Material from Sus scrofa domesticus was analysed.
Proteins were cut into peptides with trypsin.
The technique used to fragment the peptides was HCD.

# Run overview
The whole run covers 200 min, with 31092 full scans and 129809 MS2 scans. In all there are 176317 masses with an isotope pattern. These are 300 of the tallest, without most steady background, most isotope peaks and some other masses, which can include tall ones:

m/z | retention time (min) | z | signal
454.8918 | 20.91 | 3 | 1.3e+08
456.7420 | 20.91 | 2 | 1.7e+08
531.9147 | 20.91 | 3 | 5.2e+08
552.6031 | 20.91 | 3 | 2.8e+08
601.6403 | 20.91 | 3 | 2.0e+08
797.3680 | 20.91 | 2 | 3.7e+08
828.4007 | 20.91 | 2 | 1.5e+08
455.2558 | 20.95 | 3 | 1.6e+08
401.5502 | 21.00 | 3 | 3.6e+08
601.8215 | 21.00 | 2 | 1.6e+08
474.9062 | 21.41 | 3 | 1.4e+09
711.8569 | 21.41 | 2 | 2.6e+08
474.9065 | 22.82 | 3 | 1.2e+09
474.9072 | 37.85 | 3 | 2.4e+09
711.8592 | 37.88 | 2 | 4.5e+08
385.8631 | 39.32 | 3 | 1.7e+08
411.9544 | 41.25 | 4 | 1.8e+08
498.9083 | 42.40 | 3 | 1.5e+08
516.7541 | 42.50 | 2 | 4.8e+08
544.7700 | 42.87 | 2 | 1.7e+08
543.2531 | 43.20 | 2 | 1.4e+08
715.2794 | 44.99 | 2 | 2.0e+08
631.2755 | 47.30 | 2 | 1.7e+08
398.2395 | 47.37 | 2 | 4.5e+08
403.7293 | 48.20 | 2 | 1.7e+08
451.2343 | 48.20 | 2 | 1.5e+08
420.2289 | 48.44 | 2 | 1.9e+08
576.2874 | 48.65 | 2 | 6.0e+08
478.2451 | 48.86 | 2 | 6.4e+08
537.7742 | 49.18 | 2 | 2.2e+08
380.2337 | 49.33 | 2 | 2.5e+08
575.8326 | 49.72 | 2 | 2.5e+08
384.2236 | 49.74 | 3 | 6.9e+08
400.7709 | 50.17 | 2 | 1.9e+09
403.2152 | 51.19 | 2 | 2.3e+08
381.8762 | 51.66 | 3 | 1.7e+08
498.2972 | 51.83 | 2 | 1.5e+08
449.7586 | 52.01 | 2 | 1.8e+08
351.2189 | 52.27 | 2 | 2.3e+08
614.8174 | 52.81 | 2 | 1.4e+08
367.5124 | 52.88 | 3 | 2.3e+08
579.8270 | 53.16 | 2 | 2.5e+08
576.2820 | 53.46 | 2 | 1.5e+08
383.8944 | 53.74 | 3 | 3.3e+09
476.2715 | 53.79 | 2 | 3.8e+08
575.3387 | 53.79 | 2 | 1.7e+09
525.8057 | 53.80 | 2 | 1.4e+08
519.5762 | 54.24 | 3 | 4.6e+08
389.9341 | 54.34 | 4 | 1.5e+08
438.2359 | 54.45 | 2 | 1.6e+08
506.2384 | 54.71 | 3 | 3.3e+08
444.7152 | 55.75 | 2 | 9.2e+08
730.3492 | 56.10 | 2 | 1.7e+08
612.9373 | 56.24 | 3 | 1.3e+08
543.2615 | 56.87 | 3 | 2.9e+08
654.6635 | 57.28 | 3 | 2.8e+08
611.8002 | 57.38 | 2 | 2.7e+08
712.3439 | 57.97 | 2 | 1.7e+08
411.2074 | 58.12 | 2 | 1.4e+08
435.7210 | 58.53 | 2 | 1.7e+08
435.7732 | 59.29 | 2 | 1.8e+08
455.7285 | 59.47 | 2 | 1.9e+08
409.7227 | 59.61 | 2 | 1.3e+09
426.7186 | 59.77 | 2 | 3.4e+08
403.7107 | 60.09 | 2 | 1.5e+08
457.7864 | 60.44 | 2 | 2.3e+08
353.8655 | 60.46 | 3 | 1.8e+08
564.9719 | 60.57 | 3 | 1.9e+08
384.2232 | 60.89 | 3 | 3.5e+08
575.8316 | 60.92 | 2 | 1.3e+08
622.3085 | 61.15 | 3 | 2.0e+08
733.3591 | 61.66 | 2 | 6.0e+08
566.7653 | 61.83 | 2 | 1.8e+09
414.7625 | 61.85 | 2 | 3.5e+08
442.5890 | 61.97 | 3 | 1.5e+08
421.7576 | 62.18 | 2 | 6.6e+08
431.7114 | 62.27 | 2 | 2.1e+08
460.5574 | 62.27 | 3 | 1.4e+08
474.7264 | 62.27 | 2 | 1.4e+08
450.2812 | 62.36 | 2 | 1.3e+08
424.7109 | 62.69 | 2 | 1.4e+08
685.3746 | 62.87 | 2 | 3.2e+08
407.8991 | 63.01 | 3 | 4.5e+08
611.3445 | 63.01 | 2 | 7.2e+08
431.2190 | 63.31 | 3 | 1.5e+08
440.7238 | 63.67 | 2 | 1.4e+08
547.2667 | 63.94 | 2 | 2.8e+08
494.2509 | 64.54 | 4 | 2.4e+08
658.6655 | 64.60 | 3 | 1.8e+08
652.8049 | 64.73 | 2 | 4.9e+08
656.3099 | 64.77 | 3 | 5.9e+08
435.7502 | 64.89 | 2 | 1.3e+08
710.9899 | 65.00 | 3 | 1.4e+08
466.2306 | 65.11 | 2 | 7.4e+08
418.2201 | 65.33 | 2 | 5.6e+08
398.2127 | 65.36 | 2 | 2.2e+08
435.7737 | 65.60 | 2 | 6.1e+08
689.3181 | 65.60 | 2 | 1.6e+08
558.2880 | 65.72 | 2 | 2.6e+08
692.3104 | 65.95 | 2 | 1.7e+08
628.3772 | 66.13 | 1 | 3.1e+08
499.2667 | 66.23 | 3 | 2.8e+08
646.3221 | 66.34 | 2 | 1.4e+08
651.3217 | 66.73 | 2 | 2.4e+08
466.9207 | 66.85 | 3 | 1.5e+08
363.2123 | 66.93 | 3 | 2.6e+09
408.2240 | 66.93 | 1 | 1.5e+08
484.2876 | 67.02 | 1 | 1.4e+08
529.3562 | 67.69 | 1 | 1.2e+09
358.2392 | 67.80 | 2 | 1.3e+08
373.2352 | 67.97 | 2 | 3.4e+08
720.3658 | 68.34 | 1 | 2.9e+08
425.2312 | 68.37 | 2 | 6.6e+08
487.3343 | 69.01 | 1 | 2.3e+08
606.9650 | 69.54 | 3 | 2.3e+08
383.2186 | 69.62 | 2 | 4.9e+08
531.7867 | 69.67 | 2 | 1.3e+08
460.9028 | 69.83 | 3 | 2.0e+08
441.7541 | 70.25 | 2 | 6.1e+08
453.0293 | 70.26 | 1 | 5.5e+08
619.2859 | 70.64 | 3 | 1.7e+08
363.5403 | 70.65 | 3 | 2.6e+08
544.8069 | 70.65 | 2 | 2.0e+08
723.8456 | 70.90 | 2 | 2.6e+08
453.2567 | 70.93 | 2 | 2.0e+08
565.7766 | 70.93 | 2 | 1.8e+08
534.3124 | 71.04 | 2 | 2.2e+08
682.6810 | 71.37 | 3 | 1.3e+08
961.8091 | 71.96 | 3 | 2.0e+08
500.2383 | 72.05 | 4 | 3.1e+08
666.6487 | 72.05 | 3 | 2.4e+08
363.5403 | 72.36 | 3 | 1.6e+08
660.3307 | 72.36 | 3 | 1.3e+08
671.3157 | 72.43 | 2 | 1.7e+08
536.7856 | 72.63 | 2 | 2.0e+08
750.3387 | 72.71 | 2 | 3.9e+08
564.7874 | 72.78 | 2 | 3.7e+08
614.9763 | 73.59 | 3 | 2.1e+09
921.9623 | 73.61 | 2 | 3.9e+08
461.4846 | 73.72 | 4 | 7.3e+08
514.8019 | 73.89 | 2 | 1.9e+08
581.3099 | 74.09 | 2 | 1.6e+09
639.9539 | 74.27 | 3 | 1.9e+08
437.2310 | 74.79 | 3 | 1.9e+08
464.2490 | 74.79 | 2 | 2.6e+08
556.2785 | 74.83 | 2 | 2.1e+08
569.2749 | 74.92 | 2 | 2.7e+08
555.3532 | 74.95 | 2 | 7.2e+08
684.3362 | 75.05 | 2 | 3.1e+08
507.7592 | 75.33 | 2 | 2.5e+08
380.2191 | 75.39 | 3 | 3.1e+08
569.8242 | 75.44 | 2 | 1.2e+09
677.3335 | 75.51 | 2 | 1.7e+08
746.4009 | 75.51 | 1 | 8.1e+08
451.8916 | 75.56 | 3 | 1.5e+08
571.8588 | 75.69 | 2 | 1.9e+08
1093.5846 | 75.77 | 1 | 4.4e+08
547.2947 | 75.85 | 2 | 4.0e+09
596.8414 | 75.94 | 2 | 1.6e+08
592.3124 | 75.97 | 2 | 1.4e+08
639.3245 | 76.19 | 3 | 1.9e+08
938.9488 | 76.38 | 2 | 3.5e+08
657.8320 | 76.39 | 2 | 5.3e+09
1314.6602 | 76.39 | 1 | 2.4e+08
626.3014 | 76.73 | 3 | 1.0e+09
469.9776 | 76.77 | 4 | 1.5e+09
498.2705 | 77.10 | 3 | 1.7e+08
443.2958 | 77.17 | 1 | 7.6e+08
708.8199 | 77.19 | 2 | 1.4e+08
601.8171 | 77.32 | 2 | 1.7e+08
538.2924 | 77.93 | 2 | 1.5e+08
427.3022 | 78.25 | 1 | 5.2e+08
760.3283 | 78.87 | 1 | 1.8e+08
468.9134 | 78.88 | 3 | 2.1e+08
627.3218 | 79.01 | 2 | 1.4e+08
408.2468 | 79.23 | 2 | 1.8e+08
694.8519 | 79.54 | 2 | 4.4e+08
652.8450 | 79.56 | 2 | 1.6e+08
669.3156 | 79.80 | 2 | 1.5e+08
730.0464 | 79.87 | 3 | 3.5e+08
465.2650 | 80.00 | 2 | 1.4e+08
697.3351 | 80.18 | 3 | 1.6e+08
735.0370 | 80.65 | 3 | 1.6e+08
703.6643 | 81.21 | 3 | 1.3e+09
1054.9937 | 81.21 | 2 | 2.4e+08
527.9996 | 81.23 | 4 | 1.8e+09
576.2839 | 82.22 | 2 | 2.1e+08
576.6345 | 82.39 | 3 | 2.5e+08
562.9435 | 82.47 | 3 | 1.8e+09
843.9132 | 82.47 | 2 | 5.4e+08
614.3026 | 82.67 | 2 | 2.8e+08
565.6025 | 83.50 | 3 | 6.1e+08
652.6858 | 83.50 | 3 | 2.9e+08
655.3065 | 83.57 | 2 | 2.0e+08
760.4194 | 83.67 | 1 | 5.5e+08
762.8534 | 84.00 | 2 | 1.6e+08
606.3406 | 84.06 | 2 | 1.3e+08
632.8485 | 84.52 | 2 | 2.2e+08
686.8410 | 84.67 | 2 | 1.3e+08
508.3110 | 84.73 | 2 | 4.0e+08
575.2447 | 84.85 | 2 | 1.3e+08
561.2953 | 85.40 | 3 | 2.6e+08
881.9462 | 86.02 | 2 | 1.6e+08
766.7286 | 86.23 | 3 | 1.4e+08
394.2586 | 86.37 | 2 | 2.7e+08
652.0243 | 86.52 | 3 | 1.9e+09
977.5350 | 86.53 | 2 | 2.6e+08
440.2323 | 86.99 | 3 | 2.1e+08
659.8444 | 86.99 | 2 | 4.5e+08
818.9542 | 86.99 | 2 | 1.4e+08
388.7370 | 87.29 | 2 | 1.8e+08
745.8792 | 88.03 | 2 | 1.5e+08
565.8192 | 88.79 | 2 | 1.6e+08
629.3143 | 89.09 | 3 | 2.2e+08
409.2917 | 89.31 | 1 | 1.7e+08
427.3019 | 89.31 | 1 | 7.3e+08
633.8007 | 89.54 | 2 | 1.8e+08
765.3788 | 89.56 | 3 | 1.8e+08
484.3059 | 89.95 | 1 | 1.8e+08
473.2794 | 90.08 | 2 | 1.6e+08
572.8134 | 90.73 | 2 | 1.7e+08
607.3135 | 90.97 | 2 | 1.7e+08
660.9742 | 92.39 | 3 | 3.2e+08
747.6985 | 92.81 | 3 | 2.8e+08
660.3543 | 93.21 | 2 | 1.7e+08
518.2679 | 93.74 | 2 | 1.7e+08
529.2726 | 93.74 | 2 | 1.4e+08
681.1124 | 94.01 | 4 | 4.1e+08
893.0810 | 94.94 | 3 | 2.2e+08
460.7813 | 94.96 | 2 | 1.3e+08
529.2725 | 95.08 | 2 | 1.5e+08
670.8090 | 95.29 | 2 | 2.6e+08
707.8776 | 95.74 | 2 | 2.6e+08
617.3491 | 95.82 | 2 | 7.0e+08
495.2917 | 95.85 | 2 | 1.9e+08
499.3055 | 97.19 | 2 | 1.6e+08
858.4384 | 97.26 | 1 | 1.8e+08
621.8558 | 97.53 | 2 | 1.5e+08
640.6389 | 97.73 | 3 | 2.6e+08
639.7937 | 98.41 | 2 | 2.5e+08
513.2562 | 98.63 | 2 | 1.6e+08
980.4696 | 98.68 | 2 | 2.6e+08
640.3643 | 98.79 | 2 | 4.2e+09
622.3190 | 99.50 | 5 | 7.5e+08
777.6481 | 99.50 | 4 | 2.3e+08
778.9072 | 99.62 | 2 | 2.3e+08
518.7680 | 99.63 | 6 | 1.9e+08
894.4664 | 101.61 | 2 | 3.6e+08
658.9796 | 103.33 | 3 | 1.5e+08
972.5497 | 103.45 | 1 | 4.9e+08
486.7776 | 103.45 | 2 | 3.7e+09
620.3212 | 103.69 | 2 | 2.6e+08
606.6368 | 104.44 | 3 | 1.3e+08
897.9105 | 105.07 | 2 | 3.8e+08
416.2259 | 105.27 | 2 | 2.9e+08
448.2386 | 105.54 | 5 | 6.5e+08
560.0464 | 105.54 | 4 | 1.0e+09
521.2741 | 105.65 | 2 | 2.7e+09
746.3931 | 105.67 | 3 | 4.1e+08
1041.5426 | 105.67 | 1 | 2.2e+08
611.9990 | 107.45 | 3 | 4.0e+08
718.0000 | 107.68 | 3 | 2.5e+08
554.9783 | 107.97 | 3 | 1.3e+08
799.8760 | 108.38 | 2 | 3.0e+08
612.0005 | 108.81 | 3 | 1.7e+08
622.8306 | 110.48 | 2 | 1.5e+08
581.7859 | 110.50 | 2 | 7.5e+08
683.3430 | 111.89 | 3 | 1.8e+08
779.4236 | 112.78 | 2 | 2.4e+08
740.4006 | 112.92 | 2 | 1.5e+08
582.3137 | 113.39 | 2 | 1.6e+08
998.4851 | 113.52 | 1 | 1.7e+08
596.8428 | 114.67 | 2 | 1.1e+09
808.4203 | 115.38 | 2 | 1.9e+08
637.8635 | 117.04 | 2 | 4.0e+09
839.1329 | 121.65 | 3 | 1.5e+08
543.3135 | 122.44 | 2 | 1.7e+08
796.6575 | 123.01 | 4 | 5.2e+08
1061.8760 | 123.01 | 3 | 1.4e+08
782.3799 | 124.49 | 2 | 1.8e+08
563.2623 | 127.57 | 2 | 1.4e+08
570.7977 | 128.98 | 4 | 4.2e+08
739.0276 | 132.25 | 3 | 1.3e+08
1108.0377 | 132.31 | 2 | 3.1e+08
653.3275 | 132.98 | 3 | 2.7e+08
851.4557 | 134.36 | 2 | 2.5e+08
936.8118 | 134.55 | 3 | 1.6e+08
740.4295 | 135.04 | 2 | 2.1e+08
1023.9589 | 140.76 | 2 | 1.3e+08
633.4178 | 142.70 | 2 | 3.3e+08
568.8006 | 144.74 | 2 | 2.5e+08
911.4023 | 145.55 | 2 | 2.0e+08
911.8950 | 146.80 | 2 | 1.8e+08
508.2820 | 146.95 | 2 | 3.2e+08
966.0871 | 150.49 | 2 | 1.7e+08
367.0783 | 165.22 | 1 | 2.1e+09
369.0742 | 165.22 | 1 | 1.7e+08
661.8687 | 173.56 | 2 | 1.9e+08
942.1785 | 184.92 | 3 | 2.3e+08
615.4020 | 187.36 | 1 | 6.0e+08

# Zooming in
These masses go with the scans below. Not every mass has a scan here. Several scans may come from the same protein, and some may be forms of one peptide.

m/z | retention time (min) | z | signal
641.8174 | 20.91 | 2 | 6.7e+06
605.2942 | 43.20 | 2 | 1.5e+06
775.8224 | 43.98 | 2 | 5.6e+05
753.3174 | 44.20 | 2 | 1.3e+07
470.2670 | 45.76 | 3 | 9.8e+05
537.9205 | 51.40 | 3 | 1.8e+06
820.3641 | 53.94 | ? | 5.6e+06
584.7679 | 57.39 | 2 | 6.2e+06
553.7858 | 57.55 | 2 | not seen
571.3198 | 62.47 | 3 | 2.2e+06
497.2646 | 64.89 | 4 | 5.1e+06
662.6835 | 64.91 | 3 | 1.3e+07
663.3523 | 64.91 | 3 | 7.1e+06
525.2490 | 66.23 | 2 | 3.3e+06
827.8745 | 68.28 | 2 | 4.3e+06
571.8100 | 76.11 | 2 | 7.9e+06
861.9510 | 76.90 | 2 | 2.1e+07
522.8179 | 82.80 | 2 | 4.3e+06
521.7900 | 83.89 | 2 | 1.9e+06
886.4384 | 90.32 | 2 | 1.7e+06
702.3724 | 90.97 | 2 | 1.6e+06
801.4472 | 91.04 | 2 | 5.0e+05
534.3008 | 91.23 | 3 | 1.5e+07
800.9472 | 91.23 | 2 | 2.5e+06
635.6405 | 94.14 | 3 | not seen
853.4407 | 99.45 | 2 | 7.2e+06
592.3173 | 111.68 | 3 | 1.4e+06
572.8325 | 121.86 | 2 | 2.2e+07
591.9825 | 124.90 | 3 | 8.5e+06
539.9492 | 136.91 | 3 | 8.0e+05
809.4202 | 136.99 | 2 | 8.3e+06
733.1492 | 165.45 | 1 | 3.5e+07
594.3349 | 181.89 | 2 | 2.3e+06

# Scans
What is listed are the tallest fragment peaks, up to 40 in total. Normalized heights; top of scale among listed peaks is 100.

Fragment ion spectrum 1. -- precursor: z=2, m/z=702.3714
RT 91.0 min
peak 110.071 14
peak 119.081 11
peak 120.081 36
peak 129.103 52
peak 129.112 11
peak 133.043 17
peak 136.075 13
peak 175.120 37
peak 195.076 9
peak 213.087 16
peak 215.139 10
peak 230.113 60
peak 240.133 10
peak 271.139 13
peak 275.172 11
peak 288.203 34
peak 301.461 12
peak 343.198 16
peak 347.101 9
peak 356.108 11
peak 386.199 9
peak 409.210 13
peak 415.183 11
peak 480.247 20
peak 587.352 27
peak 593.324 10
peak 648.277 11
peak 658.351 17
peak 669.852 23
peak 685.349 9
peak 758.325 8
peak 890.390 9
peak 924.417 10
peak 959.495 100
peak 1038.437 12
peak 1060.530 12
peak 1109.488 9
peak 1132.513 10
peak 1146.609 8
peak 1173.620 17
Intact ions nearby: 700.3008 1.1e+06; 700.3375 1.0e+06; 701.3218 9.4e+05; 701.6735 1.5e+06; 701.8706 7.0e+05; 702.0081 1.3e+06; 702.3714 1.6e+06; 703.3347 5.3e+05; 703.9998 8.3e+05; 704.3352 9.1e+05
Shortlist:
- TQLTPGFPEGSLR with an M+1 precursor	99%
Protein: Mab-21-like HhH/H2TH-like domain-containing protein (A0A4X1SZY6)
Peak assignments:
175.120	y(1)
288.203	y(2)
658.351	y(6)
959.495	y(9)
480.247	y(9)(2+)
1060.530	y(10)
1173.620	y(11)
230.113	b(2)
343.198	b(3)
213.087	b(2)-17
215.139	internal-LT
120.081	imm(F)
129.112	imm(R)

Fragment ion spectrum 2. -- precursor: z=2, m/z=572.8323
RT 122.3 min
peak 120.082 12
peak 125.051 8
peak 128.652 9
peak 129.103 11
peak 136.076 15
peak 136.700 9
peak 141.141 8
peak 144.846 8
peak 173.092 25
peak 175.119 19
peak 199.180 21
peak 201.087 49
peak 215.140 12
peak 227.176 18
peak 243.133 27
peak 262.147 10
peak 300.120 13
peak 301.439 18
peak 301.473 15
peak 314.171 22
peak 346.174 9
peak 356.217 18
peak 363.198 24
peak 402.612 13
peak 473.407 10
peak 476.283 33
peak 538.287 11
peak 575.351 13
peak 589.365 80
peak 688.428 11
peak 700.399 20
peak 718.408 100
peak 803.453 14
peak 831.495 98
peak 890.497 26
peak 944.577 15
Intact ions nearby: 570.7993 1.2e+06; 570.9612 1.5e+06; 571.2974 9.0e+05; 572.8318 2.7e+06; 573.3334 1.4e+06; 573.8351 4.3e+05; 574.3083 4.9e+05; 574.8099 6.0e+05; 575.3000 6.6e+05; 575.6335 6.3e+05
Shortlist:
- EAILELITSR	99%
Protein: Annexin (A0A8D1TFV6)
Peak assignments:
175.119	y(1)
262.147	y(2)
363.198	y(3)
476.283	y(4)
589.365	y(5)
718.408	y(6)
831.495	y(7)
944.577	y(8)
201.087	b(2)
314.171	b(3)
346.174	y(3)-17
700.399	y(6)-18
538.287	b(5)-18
173.092	a(2)
199.180	internal-IL-28
215.140	internal-IT
227.176	internal-IL
243.133	internal-LE
356.217	internal-ILE

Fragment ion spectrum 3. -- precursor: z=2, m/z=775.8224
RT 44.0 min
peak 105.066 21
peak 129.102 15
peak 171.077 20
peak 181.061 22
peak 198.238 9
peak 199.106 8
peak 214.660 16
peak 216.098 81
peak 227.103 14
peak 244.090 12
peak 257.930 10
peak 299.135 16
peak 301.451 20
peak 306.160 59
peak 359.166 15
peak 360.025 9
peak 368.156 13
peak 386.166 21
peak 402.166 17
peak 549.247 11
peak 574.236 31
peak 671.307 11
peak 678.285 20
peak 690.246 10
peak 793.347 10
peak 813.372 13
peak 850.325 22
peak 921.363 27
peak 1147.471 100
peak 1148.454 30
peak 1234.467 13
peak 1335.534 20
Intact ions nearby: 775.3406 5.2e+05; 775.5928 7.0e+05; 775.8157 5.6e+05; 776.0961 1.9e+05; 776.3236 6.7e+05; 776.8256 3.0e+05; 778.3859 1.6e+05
Shortlist:
- SQTSPEAGDEAGDMR	99%
Protein: Retinoic acid induced 14 (RAI14, A0A8D2BVI0)
Peak assignments:
306.160	y(2)
549.247	y(5)
678.285	y(6)
850.325	y(8)
921.363	y(9)
1147.471	y(11)
574.236	y(11)(2+)
1335.534	y(13)
216.098	b(2)
299.135	b(3)-18
386.166	b(4)-18
199.106	internal-PE-28
227.103	internal-PE
244.090	internal-AGD

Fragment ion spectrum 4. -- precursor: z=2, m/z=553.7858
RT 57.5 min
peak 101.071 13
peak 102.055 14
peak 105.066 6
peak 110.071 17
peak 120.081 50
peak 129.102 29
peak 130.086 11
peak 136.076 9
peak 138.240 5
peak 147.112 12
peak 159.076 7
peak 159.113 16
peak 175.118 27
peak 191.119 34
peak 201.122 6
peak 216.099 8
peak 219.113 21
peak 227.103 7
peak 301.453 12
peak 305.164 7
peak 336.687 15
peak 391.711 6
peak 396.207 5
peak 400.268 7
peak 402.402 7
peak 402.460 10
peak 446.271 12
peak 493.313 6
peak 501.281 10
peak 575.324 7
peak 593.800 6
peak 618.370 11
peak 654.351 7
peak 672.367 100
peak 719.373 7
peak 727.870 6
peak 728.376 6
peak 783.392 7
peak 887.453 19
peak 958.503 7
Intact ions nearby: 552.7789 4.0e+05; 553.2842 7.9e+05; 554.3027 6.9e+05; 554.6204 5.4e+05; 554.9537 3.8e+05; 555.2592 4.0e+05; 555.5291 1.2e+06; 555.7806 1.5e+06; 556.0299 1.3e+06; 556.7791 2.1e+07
Shortlist:
- FASQPEASLR with an M+1 precursor	99%
Protein: Mab-21-like HhH/H2TH-like domain-containing protein (A0A4X1SZY6)
Peak assignments:
175.118	y(1)
446.271	y(4)
575.324	y(5)
672.367	y(6)
336.687	y(6)(2+)
887.453	y(8)
958.503	y(9)
219.113	b(2)
654.351	y(6)-18
783.392	y(7)-17
391.711	y(7)-18(2+)
191.119	a(2)
159.076	internal-AS
201.122	internal-SL
216.099	internal-SQ
227.103	internal-PE
101.071	imm(Q)
102.055	imm(E)
120.081	imm(F)

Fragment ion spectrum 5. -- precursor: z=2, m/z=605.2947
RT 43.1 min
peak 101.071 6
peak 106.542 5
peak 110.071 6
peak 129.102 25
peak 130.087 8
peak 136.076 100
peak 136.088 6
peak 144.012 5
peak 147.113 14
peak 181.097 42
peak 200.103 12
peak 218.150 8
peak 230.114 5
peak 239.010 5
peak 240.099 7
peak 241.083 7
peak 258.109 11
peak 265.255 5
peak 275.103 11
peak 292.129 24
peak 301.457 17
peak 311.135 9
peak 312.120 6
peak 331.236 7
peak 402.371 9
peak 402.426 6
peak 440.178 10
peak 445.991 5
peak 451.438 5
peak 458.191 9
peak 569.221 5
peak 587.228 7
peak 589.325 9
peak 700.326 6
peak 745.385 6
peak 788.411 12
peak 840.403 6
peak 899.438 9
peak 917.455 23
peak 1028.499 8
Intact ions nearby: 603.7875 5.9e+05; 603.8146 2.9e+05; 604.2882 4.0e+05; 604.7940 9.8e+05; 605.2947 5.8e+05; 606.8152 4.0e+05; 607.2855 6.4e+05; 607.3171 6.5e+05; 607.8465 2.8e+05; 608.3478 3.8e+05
Shortlist:
- YQEAQEEIAK with an M+1 precursor	99%
Protein: Retinoic acid induced 14 (RAI14, A0A8D2BVI0)
Peak assignments:
147.113	y(1)
218.150	y(2)
331.236	y(3)
589.325	y(5)
788.411	y(7)
917.455	y(8)
292.129	b(2)
129.102	y(1)-18
130.087	y(1)-17
899.438	y(8)-18
1028.499	y(9)-17
275.103	b(2)-17
200.103	internal-AQ
230.114	internal-QE-28
240.099	internal-QE-18
258.109	internal-QE
458.191	internal-EAQE
101.071	imm(Q)
136.076	imm(Y)

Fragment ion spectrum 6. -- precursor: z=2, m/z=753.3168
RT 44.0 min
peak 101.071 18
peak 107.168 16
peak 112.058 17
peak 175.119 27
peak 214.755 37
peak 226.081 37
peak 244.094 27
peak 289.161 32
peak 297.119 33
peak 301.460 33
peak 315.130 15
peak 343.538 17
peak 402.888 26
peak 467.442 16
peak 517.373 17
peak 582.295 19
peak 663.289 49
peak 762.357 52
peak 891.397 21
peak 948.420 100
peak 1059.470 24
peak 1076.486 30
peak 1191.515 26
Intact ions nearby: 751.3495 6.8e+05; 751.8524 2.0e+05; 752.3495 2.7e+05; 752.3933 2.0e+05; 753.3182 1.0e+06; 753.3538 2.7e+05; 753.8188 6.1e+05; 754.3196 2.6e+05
Shortlist:
- ENADQGEVNMENR	99%
Protein: CD99 molecule (Xg blood group) (A0A4X1TX07)
Peak assignments:
175.119	y(1)
289.161	y(2)
663.289	y(5)
762.357	y(6)
891.397	y(7)
948.420	y(8)
1076.486	y(9)
1191.515	y(10)
244.094	b(2)
315.130	b(3)
226.081	b(2)-18
297.119	b(3)-18
101.071	imm(Q)

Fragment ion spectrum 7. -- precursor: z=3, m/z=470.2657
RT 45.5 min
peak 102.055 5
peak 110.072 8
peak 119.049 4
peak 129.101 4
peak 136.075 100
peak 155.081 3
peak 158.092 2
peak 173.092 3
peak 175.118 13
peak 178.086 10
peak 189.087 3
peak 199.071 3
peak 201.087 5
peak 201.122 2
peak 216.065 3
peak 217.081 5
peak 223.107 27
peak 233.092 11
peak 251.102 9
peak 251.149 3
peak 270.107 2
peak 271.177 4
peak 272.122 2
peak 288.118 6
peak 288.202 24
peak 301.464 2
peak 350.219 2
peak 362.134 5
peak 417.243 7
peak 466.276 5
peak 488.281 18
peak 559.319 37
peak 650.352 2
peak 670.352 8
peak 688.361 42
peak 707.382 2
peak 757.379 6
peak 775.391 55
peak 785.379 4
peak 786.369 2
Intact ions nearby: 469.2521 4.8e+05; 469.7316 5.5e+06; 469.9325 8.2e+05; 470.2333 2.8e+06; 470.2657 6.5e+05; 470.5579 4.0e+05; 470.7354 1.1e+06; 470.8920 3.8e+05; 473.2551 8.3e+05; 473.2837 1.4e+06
Shortlist:
- GLPRRAGDPAELR with an M+1 precursor	90%
Peak assignments:
175.118	y(1)
288.202	y(2)
417.243	y(3)
488.281	y(4)
757.379	y(7)
158.092	y(1)-17
271.177	y(2)-17
102.055	imm(E)

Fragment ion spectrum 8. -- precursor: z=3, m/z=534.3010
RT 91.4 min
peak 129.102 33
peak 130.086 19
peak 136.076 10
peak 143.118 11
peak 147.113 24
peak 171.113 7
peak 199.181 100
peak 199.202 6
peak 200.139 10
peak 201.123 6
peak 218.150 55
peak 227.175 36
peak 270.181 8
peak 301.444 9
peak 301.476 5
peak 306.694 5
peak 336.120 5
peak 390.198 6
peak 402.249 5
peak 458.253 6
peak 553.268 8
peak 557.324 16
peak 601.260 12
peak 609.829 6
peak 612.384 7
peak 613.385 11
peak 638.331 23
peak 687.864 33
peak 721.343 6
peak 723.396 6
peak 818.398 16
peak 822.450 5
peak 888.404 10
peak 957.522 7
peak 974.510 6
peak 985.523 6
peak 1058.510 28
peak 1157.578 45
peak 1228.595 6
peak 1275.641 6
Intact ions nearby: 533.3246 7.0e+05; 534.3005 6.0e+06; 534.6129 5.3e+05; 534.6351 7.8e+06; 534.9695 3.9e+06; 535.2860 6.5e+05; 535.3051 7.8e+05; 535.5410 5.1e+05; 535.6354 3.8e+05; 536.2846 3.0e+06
Shortlist:
- LIVGLMRPPAYGDAK	99%
Protein: Annexin (A0A8D1TFV6)
Peak assignments:
147.113	y(1)
218.150	y(2)
390.198	y(4)
553.268	y(5)
721.343	y(7)
818.398	y(8)
974.510	y(9)
609.829	y(11)(2+)
1275.641	y(12)
638.331	y(12)(2+)
687.864	y(13)(2+)
227.175	b(2)
129.102	y(1)-18
130.086	y(1)-17
200.139	y(2)-18
201.123	y(2)-17
199.181	a(2)
143.118	internal-GL-28
171.113	internal-GL
270.181	internal-IVG
336.120	internal-YGD
458.253	internal-GLMR
601.260	internal-PPAYGD
136.076	imm(Y)

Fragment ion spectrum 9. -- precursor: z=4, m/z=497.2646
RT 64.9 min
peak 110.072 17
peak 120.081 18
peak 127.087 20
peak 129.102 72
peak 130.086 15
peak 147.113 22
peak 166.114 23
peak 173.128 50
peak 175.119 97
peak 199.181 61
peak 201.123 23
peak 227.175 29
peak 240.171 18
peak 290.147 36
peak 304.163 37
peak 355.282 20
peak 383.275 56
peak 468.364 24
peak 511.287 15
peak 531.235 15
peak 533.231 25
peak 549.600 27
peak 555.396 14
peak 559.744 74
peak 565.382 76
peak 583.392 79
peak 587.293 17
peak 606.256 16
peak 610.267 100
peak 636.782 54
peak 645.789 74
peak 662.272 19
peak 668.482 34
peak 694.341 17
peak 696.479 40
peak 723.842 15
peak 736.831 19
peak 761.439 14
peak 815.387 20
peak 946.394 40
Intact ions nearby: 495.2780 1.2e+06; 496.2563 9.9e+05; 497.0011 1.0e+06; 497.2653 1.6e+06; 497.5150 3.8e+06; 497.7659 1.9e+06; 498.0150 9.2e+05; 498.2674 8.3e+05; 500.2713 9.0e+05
Shortlist:
- RILISLATGNREEGGEDR	99%
Protein: Annexin (A0A8D1TFV6)
Peak assignments:
175.119	y(1)
290.147	y(2)
533.231	y(5)
662.272	y(6)
531.235	y(9)(2+)
559.744	y(10)(2+)
610.267	y(11)(2+)
645.789	y(12)(2+)
383.275	b(3)
583.392	b(5)
696.479	b(6)
636.782	y(12)-18(2+)
736.831	y(14)-18(2+)
127.087	b(2)-17(2+)
240.171	b(4)-17(2+)
565.382	b(5)-18
355.282	a(3)
555.396	a(5)
668.482	a(6)
173.128	internal-IS-28
199.181	internal-IL-28
201.123	internal-IS
227.175	internal-IL

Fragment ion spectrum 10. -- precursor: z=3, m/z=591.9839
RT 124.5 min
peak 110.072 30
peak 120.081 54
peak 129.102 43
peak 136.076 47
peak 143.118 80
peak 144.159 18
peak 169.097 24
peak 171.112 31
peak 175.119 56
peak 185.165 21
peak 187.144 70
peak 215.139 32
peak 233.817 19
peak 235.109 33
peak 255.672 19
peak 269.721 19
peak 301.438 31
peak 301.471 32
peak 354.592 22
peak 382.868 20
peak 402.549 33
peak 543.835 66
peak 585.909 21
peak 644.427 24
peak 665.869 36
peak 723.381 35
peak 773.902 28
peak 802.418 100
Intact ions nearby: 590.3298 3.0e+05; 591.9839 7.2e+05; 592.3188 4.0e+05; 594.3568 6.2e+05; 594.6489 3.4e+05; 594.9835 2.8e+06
Shortlist:
- GLGTDEDTIIDIVTRR	90%
Protein: Annexin (A0A8D1TFV6)
Peak assignments:
175.119	y(1)
644.427	y(5)
543.835	y(9)(2+)
665.869	y(11)(2+)
723.381	y(12)(2+)
773.902	y(13)(2+)
802.418	y(14)(2+)
171.112	b(2)
143.118	a(2)
187.144	internal-TI-28
215.139	internal-TI

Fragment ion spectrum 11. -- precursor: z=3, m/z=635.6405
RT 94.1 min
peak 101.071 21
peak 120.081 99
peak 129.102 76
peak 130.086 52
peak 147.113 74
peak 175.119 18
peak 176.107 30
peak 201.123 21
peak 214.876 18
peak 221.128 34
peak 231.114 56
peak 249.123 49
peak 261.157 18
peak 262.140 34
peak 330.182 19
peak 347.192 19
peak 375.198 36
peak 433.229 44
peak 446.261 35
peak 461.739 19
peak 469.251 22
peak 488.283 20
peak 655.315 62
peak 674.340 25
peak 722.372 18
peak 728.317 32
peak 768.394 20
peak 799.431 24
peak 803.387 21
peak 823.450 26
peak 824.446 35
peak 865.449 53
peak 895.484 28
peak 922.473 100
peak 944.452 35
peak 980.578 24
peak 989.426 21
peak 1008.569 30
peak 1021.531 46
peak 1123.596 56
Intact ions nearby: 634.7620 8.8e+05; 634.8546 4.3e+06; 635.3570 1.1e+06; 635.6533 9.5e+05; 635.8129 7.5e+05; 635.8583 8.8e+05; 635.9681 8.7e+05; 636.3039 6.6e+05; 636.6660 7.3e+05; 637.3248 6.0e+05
Shortlist:
- KPNTDDGFNLEDALGGGGK	99%
Protein: CD99 molecule (Xg blood group) (A0A4X1TX07)
Peak assignments:
147.113	y(1)
261.157	y(3)
375.198	y(5)
488.283	y(6)
674.340	y(8)
803.387	y(9)
221.128	b(4)(2+)
728.317	b(7)
989.426	b(9)
129.102	y(1)-18
130.086	y(1)-17
120.081	imm(F)

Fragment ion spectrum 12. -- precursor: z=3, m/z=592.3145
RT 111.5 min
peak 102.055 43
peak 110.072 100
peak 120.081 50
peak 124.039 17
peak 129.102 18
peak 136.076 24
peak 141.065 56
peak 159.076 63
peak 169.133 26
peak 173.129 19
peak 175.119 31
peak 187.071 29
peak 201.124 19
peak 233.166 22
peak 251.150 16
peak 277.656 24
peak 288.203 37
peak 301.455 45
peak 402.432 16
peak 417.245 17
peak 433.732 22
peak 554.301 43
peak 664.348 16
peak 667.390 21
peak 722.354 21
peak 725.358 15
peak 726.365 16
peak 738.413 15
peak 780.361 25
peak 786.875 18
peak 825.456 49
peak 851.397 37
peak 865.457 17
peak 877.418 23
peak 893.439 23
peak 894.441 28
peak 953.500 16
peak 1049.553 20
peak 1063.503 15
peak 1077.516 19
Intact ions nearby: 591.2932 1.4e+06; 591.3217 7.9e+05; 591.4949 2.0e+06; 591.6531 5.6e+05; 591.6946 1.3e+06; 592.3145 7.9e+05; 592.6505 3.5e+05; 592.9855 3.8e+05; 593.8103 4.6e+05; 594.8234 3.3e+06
Shortlist:
- LGLVSLESVDSYSHLR	90%
Protein: Retinoic acid induced 14 (RAI14, A0A8D2BVI0)
Peak assignments:
175.119	y(1)
288.203	y(2)
877.418	y(7)
1063.503	y(9)
102.055	imm(E)
110.072	imm(H)
136.076	imm(Y)

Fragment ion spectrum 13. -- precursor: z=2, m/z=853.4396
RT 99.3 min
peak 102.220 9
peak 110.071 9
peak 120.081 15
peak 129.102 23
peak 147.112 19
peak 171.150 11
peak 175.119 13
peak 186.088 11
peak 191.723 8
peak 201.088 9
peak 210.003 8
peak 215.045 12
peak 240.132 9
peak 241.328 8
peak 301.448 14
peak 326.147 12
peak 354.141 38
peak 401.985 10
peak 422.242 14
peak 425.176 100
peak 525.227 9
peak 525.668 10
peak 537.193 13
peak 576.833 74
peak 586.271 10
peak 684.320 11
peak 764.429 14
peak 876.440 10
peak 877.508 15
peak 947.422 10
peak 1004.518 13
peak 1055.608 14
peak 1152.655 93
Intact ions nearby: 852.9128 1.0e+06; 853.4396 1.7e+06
Shortlist:
- (-17.03)-QGANAEPPVQQTLLEK	90%
Protein: CD99 molecule (Xg blood group) (A0A4X1TX07)
Peak assignments:
147.112	y(1)
1055.608	y(9)
1152.655	y(10)
576.833	y(10)(2+)
354.141	b(4)
425.176	b(5)
129.102	y(1)-18
537.193	b(6)-17
326.147	a(4)
186.088	internal-AN
201.088	internal-AE

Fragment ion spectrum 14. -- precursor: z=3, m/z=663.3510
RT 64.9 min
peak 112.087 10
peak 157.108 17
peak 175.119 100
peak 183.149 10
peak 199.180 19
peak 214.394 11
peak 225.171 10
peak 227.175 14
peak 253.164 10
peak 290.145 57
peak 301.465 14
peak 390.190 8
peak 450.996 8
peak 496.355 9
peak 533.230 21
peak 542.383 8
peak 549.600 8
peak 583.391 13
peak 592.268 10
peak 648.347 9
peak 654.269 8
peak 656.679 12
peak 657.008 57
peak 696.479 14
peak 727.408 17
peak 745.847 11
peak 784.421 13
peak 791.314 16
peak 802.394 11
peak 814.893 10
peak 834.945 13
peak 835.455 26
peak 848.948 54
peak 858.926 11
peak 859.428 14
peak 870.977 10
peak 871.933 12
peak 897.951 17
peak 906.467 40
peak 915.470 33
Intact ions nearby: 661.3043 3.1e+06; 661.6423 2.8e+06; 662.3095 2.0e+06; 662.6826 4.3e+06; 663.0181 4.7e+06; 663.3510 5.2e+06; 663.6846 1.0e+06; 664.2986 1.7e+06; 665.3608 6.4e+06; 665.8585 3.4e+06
Shortlist:
- RILISLATGNREEGGEDR with an M+2 precursor	99%
Protein: Annexin (A0A8D1TFV6)
Peak assignments:
175.119	y(1)
290.145	y(2)
533.230	y(5)
791.314	y(7)
745.847	y(14)(2+)
802.394	y(15)(2+)
858.926	y(16)(2+)
915.470	y(17)(2+)
496.355	b(4)
583.391	b(5)
696.479	b(6)
727.408	b(13)(2+)
784.421	b(15)(2+)
848.948	b(16)(2+)
906.467	b(17)(2+)
157.108	y(1)-18
253.164	b(2)-17
897.951	b(17)-17(2+)
656.679	precursor-18(3+)
657.008	precursor-17(3+)
199.180	internal-IL-28
227.175	internal-IL
112.087	imm(R-17)
859.428	y(16)(2+) 13C

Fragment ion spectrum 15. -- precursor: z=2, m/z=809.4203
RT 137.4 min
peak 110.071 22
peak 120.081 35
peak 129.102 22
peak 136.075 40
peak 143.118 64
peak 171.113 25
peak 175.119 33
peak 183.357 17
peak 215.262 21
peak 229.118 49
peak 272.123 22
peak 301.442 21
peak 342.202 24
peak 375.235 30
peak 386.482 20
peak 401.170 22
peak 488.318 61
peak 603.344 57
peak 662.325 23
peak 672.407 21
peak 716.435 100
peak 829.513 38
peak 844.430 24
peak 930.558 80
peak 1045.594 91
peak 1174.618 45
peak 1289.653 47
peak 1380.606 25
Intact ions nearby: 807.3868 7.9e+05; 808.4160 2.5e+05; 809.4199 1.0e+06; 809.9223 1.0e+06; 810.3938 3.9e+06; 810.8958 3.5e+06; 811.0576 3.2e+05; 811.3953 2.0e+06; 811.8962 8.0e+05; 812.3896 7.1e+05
Compared with scan 10, this peptide measures about 156.10 Da lighter. The peaks in common include scan 10's b(2) and y(1). Shifted by that mass: that scan's y(5) to 488.318 (y(4) here).
Shortlist:
- GLGTDEDTIIDIVTR	99%
Protein: Annexin (A0A8D1TFV6)
Peak assignments:
175.119	y(1)
375.235	y(3)
488.318	y(4)
603.344	y(5)
716.435	y(6)
829.513	y(7)
930.558	y(8)
1045.594	y(9)
1174.618	y(10)
1289.653	y(11)
171.113	b(2)
143.118	a(2)
229.118	internal-ID
342.202	internal-IID

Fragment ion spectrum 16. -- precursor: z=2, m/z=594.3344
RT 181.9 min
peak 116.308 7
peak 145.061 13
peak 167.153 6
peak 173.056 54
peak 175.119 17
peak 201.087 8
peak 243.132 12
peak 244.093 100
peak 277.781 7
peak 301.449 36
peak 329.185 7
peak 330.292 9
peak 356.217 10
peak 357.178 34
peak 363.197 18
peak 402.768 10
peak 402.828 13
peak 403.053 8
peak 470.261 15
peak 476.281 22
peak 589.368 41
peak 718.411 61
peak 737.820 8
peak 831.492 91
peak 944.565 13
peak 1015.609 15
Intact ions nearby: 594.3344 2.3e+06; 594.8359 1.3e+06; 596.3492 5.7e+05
Relative to scan 2, this peptide measures about 43.00 Da heavier. The peaks in common include that scan's y(1), y(3), y(4), y(5), y(6), y(7) and y(8). Shifted by that mass: scan 2's b(2) to 244.093, b(3) to 357.178.
Shortlist:
- (+43.01)-EAILELITSR	90%
Protein: Annexin (A0A8D1TFV6)
Peak assignments:
175.119	y(1)
363.197	y(3)
476.281	y(4)
589.368	y(5)
718.411	y(6)
831.492	y(7)
944.565	y(8)
1015.609	y(9)
173.056	b(1)
244.093	b(2)
357.178	b(3)
470.261	b(4)
145.061	a(1)
329.185	a(3)
243.132	internal-LE
356.217	internal-ILE

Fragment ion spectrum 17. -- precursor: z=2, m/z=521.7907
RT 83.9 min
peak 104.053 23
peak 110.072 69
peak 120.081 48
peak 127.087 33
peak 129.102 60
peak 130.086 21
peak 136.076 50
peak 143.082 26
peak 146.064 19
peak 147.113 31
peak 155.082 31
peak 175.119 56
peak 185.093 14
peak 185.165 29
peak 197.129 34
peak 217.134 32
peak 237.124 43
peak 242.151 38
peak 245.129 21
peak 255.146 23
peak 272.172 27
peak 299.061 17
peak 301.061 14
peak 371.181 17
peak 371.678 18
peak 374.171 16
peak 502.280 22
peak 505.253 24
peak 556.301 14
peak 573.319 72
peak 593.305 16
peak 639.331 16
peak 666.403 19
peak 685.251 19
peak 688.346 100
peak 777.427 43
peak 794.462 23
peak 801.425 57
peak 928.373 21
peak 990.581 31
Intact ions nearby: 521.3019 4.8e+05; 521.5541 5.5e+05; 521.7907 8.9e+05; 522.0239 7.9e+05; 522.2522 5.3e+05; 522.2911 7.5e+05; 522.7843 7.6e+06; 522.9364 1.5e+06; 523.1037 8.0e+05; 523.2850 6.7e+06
Shortlist:
- AAVIDAMVPR	99%
Protein: Retinoic acid induced 14 (RAI14, A0A8D2BVI0)
Peak assignments:
175.119	y(1)
272.172	y(2)
502.280	y(4)
573.319	y(5)
688.346	y(6)
801.425	y(7)
143.082	b(2)
242.151	b(3)
255.146	y(2)-17
104.053	imm(M)

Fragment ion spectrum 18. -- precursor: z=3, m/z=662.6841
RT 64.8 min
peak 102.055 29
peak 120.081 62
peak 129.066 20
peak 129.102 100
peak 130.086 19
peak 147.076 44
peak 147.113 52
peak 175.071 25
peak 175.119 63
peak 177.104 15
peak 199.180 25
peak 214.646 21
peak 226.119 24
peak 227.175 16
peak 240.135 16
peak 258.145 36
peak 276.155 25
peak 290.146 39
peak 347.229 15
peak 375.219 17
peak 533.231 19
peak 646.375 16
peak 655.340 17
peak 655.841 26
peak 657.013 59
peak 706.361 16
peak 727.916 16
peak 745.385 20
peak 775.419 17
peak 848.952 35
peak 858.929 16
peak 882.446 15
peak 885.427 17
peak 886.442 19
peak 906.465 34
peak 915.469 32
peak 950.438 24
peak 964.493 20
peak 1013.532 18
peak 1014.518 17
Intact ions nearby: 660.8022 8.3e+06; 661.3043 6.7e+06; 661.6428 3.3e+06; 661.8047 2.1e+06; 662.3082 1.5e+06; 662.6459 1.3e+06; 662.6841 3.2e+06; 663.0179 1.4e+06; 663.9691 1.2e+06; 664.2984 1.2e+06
The same neutral mass as scan 9, at another charge and at about the same time. Recurring here: scan 9's y(1), y(2) and y(5).
Shortlist:
- RILISLATGNREEGGEDR	90%
Protein: Annexin (A0A8D1TFV6)
Peak assignments:
175.119	y(1)
290.146	y(2)
533.231	y(5)
858.929	y(16)(2+)
915.469	y(17)(2+)
848.952	b(16)(2+)
906.465	b(17)(2+)
775.419	b(15)-18(2+)
657.013	precursor-17(3+)
102.055	imm(E)

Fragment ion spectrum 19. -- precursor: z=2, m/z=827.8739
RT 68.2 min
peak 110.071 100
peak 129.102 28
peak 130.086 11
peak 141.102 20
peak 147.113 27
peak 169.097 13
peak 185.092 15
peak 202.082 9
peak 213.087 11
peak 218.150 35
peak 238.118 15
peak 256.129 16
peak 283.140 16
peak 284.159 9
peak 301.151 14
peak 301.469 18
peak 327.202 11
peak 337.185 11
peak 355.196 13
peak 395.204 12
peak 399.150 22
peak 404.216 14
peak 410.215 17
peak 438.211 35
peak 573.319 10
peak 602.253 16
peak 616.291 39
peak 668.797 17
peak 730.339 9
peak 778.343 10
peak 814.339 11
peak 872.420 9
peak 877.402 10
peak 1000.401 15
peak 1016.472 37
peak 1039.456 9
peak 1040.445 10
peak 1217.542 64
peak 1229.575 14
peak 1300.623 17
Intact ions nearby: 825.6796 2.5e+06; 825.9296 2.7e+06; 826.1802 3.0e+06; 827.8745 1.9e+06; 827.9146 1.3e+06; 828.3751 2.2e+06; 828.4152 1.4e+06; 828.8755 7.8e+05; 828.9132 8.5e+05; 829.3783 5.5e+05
Shortlist:
- (+43.01)-GTVHPAGDFNPDADAK	80%
Protein: Annexin (A0A8D1TFV6), if the peptide is right
Peak assignments:
147.113	y(1)
218.150	y(2)
404.216	y(4)
616.291	y(6)
730.339	y(7)
877.402	y(8)
1217.542	y(12)
202.082	b(2)
301.151	b(3)
438.211	b(4)
778.343	b(8)
1039.456	b(10)
129.102	y(1)-18
130.086	y(1)-17
668.797	y(13)-18(2+)
283.140	b(3)-18
410.215	a(4)
141.102	internal-PA-28
169.097	internal-PA
185.092	internal-PD-28
213.087	internal-PD
399.150	internal-PDAD
602.253	internal-PAGDFN
110.071	imm(H)

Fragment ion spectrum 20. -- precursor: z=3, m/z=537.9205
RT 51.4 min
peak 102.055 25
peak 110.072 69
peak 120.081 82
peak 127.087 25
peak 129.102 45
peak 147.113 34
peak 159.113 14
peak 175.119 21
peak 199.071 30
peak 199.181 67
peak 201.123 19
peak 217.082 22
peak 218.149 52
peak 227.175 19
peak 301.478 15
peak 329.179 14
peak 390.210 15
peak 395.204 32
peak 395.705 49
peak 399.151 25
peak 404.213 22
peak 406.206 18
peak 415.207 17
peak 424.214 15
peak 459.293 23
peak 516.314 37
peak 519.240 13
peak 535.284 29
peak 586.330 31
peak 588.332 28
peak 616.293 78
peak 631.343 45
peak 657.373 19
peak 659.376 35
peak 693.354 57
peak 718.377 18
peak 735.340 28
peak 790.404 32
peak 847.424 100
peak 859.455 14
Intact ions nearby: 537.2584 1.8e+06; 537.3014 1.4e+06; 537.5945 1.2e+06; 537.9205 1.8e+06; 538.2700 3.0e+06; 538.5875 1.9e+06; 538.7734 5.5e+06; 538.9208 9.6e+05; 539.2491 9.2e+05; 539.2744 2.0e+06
Shortlist:
- GTVHPAGDFNPDADAK	90%
Protein: Annexin (A0A8D1TFV6)
Peak assignments:
147.113	y(1)
218.149	y(2)
404.213	y(4)
519.240	y(5)
616.293	y(6)
395.204	b(4)
735.340	b(8)
129.102	y(1)-18
201.123	y(2)-17
399.151	internal-PDAD
110.072	imm(H)
120.081	imm(F)
Probably mixed in: LLGPGTTTTGR/2 at m/z 537.30, with y(1) 175.119, b(2) 227.175, y(5) 535.284, y(7) 693.354, y(8) 790.404, y(9) 847.424

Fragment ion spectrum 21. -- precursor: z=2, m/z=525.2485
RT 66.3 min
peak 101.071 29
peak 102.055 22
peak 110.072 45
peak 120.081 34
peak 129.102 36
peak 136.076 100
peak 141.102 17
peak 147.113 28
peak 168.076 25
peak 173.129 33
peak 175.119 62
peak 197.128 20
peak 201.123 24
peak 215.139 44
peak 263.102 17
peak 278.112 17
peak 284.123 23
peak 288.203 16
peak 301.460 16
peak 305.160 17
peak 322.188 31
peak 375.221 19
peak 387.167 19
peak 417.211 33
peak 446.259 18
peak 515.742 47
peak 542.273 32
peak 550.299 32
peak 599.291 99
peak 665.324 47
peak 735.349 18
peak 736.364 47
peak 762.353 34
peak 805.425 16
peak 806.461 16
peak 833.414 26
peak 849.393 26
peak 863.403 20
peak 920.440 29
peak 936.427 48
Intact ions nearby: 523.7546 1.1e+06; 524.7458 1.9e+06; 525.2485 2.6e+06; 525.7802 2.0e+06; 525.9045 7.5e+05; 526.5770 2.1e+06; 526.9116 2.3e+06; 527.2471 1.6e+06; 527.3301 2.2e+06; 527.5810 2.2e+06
Shortlist:
- ESPADVEFR	99%
Protein: Signal-regulatory protein beta 1 (SIRPB1, A0A0B8RZ60)
Peak assignments:
175.119	y(1)
322.188	y(2)
550.299	y(4)
665.324	y(5)
736.364	y(6)
833.414	y(7)
417.211	y(7)(2+)
920.440	y(8)
305.160	y(2)-17
102.055	a(1)
284.123	internal-PAD
120.081	imm(F)

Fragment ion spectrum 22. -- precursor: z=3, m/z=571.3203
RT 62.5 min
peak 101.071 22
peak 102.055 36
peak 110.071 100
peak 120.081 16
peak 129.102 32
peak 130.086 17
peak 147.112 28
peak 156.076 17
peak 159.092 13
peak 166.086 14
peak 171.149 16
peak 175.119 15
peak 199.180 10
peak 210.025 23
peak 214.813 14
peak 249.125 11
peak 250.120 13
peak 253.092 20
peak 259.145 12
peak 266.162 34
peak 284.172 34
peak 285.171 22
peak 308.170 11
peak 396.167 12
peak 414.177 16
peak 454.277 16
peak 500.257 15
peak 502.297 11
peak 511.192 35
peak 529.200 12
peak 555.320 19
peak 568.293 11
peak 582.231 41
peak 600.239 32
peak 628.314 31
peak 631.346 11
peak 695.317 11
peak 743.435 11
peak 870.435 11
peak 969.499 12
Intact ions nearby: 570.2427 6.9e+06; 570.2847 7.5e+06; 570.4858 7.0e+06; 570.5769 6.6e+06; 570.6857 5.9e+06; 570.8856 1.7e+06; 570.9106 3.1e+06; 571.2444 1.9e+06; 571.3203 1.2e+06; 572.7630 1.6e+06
Shortlist:
- RQSQQLEVLQQQVK	99%
Protein: Retinoic acid induced 14 (RAI14, A0A8D2BVI0)
Peak assignments:
147.112	y(1)
502.297	y(4)
743.435	y(6)
285.171	b(2)
500.257	b(4)
628.314	b(5)
870.435	b(7)
969.499	b(8)
129.102	y(1)-18
130.086	y(1)-17
101.071	imm(Q)
102.055	imm(E)

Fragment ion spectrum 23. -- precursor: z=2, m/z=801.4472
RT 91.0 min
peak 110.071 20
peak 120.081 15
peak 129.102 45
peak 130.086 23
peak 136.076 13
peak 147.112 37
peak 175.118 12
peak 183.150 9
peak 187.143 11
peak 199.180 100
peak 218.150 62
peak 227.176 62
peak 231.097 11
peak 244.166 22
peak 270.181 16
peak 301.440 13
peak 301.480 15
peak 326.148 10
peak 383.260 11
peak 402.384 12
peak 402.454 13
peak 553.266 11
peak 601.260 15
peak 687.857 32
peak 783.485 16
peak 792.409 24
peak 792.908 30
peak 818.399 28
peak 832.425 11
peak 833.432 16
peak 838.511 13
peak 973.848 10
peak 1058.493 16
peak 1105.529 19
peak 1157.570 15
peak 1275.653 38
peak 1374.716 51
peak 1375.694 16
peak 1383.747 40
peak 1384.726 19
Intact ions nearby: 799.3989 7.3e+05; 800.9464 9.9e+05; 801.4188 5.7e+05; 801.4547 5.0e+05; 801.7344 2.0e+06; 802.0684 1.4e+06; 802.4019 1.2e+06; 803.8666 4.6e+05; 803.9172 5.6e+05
Shortlist:
- LIVGLMRPPAYGDAK with an M+1 precursor	99%
Protein: Annexin (A0A8D1TFV6)
Peak assignments:
147.112	y(1)
218.150	y(2)
553.266	y(5)
818.399	y(8)
1105.529	y(10)
1275.653	y(12)
1374.716	y(13)
687.857	y(13)(2+)
227.176	b(2)
383.260	b(4)
783.485	b(7)
1383.747	b(13)
129.102	y(1)-18
130.086	y(1)-17
199.180	a(2)
270.181	internal-IVG
601.260	internal-PPAYGD
136.076	imm(Y)

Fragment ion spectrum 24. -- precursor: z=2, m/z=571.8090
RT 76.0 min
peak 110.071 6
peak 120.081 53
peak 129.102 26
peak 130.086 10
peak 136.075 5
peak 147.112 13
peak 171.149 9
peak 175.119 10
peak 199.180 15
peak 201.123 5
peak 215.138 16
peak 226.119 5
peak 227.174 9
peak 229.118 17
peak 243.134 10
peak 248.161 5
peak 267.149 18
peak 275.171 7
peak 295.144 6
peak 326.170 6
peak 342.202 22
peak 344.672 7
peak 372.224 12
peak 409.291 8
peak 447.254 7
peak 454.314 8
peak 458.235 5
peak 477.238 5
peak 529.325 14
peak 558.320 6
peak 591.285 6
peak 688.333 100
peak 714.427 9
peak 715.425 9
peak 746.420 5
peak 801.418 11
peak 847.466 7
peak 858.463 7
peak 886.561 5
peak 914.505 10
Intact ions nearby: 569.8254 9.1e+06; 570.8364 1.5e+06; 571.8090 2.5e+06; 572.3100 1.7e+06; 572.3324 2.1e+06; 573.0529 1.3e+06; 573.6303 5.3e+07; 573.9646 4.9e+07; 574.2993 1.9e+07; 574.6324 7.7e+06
Shortlist:
- LDIIPNSGGTR	99%
Protein: N-myc downstream regulated 1 (NDRG1, A0A0B8RSJ1)
Peak assignments:
175.119	y(1)
477.238	y(5)
591.285	y(6)
688.333	y(7)
344.672	y(7)(2+)
801.418	y(8)
914.505	y(9)
229.118	b(2)
342.202	b(3)
201.123	a(2)

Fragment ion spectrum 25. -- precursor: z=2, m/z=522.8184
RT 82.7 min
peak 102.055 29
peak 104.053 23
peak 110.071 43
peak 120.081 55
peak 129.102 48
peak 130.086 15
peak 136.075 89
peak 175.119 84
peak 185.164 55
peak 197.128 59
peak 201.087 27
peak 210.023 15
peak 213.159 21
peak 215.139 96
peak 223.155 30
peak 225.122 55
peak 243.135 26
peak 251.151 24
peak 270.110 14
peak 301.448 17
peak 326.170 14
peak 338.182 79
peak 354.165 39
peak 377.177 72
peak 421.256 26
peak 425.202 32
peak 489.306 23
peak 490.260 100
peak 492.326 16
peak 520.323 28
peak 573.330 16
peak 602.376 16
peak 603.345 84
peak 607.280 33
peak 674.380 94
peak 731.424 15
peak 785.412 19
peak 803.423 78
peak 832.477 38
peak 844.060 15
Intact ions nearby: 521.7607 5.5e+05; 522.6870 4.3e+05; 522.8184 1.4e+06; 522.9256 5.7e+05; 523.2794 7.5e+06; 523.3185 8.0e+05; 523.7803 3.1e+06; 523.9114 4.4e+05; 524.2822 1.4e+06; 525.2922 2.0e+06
Shortlist:
- VLTELTQLK	90%
Protein: Retinoic acid induced 14 (RAI14, A0A8D2BVI0)
Peak assignments:
489.306	y(4)
602.376	y(5)
731.424	y(6)
832.477	y(7)
213.159	b(2)
129.102	y(1)-18
130.086	y(1)-17
185.164	a(2)
102.055	imm(E)

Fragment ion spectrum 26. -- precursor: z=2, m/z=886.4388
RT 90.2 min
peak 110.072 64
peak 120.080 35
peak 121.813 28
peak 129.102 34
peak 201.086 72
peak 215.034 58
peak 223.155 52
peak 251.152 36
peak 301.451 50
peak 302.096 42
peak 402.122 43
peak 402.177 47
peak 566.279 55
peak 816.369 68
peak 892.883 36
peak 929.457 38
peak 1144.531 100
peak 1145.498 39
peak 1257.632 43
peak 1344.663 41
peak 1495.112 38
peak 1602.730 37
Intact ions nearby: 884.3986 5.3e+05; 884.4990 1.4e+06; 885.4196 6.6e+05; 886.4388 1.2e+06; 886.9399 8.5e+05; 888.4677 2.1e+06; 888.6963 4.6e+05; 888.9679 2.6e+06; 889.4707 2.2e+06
Shortlist:
- EALNSLSQLSYSASSSK	90%
Protein: Retinoic acid induced 14 (RAI14, A0A8D2BVI0)
Peak assignments:
566.279	y(6)
816.369	y(8)
929.457	y(9)
1257.632	y(12)
1344.663	y(13)
201.086	b(2)
129.102	y(1)-18

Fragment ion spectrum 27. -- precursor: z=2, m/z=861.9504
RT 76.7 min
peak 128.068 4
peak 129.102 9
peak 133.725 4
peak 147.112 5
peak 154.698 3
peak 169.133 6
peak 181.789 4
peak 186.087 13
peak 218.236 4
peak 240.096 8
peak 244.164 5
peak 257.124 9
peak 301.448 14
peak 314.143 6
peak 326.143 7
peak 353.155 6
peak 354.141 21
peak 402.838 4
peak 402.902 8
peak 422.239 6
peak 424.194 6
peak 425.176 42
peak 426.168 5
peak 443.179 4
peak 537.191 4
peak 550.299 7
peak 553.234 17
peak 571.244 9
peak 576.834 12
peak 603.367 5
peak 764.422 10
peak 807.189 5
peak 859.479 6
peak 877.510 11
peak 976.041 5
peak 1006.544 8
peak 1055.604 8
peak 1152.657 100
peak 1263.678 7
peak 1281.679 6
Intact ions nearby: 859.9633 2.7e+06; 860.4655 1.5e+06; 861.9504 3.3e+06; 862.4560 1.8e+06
Against scan 13, this peptide measures about 17.02 Da heavier. The peaks in common include scan 13's y(1), y(9), y(10) and y(10)(2+).
Shortlist:
- QGANAEPPVQQTLLEK	99%
Protein: CD99 molecule (Xg blood group) (A0A4X1TX07)
Peak assignments:
147.112	y(1)
603.367	y(5)
859.479	y(7)
1055.604	y(9)
1152.657	y(10)
576.834	y(10)(2+)
186.087	b(2)
257.124	b(3)
571.244	b(6)
129.102	y(1)-18
1263.678	y(11)-18
240.096	b(3)-17
353.155	b(4)-18
354.141	b(4)-17
424.194	b(5)-18
425.176	b(5)-17
553.234	b(6)-18
314.143	internal-GANA
422.239	internal-PPVQ
550.299	internal-PPVQQ

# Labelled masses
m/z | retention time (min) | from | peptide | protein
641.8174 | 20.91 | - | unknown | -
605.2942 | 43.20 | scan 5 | YQEAQEEIAK with an M+1 precursor | RAI14
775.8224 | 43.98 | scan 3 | SQTSPEAGDEAGDMR | RAI14
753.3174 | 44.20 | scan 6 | ENADQGEVNMENR | CD99 molecule (Xg blood group) (A0A4X1TX07)
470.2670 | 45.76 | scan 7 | GLPRRAGDPAELR with an M+1 precursor | -
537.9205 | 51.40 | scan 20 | GTVHPAGDFNPDADAK | Annexin (A0A8D1TFV6)
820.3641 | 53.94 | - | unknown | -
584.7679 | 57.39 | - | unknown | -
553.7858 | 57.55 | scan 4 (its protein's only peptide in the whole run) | FASQPEASLR with an M+1 precursor | Mab-21-like HhH/H2TH-like domain-containing protein (A0A4X1SZY6) (rests on one peptide)
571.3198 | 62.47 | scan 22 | RQSQQLEVLQQQVK | RAI14
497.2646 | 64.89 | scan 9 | RILISLATGNREEGGEDR | Annexin (A0A8D1TFV6)
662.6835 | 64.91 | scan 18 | RILISLATGNREEGGEDR | Annexin (A0A8D1TFV6)
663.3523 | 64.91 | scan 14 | RILISLATGNREEGGEDR with an M+2 precursor | Annexin (A0A8D1TFV6)
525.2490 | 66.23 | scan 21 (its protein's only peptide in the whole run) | ESPADVEFR | SIRPB1 (rests on one peptide)
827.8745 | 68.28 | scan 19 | (+43.01)-GTVHPAGDFNPDADAK (uncertain) | Annexin (A0A8D1TFV6), if the peptide is right
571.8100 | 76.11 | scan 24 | LDIIPNSGGTR | NDRG1
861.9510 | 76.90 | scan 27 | QGANAEPPVQQTLLEK | CD99 molecule (Xg blood group) (A0A4X1TX07)
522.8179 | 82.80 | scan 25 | VLTELTQLK | RAI14
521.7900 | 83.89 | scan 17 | AAVIDAMVPR | RAI14
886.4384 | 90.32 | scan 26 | EALNSLSQLSYSASSSK | RAI14
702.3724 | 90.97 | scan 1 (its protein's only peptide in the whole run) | TQLTPGFPEGSLR with an M+1 precursor | Mab-21-like HhH/H2TH-like domain-containing protein (A0A4X1SZY6) (rests on one peptide)
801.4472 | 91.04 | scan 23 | LIVGLMRPPAYGDAK with an M+1 precursor | Annexin (A0A8D1TFV6)
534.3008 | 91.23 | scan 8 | LIVGLMRPPAYGDAK | Annexin (A0A8D1TFV6)
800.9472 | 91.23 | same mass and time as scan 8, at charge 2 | LIVGLMRPPAYGDAK | Annexin (A0A8D1TFV6)
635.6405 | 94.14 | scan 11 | KPNTDDGFNLEDALGGGGK | CD99 molecule (Xg blood group) (A0A4X1TX07)
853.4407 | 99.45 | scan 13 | (-17.03)-QGANAEPPVQQTLLEK | CD99 molecule (Xg blood group) (A0A4X1TX07)
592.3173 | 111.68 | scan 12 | LGLVSLESVDSYSHLR | RAI14
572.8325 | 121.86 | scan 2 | EAILELITSR | Annexin (A0A8D1TFV6)
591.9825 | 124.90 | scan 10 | GLGTDEDTIIDIVTRR | Annexin (A0A8D1TFV6)
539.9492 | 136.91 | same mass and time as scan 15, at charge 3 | GLGTDEDTIIDIVTR | Annexin (A0A8D1TFV6)
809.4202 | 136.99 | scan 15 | GLGTDEDTIIDIVTR | Annexin (A0A8D1TFV6)
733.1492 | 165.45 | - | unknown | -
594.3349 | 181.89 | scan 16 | (+43.01)-EAILELITSR | Annexin (A0A8D1TFV6)

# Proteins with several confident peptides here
- Scans 1 and 4: 2 peptides of Mab-21-like HhH/H2TH-like domain-containing protein (A0A4X1SZY6). These scans cover residues 211-223 and 359-368 of its 441 residues.
- Scans 2, 8, 9, 10, 14, 15, 16, 18, 20 and 23: 6 peptides of Annexin (A0A8D1TFV6). These scans cover residues 41-50, 85-99, 355-370, 378-393 and 499-516 of its 702 residues. Scan 19 may belong here too.
- Scans 3, 5, 12, 17, 22, 25 and 26: 7 peptides of Retinoic acid induced 14 (RAI14, A0A8D2BVI0). These scans cover residues 561-576, 654-663, 670-684, 762-770, 830-839 and 949-979 of its 1046 residues.
- Scans 6, 11, 13 and 27: 3 peptides of CD99 molecule (Xg blood group) (A0A4X1TX07). These scans cover residues 84-102 and 222-250 of its 250 residues.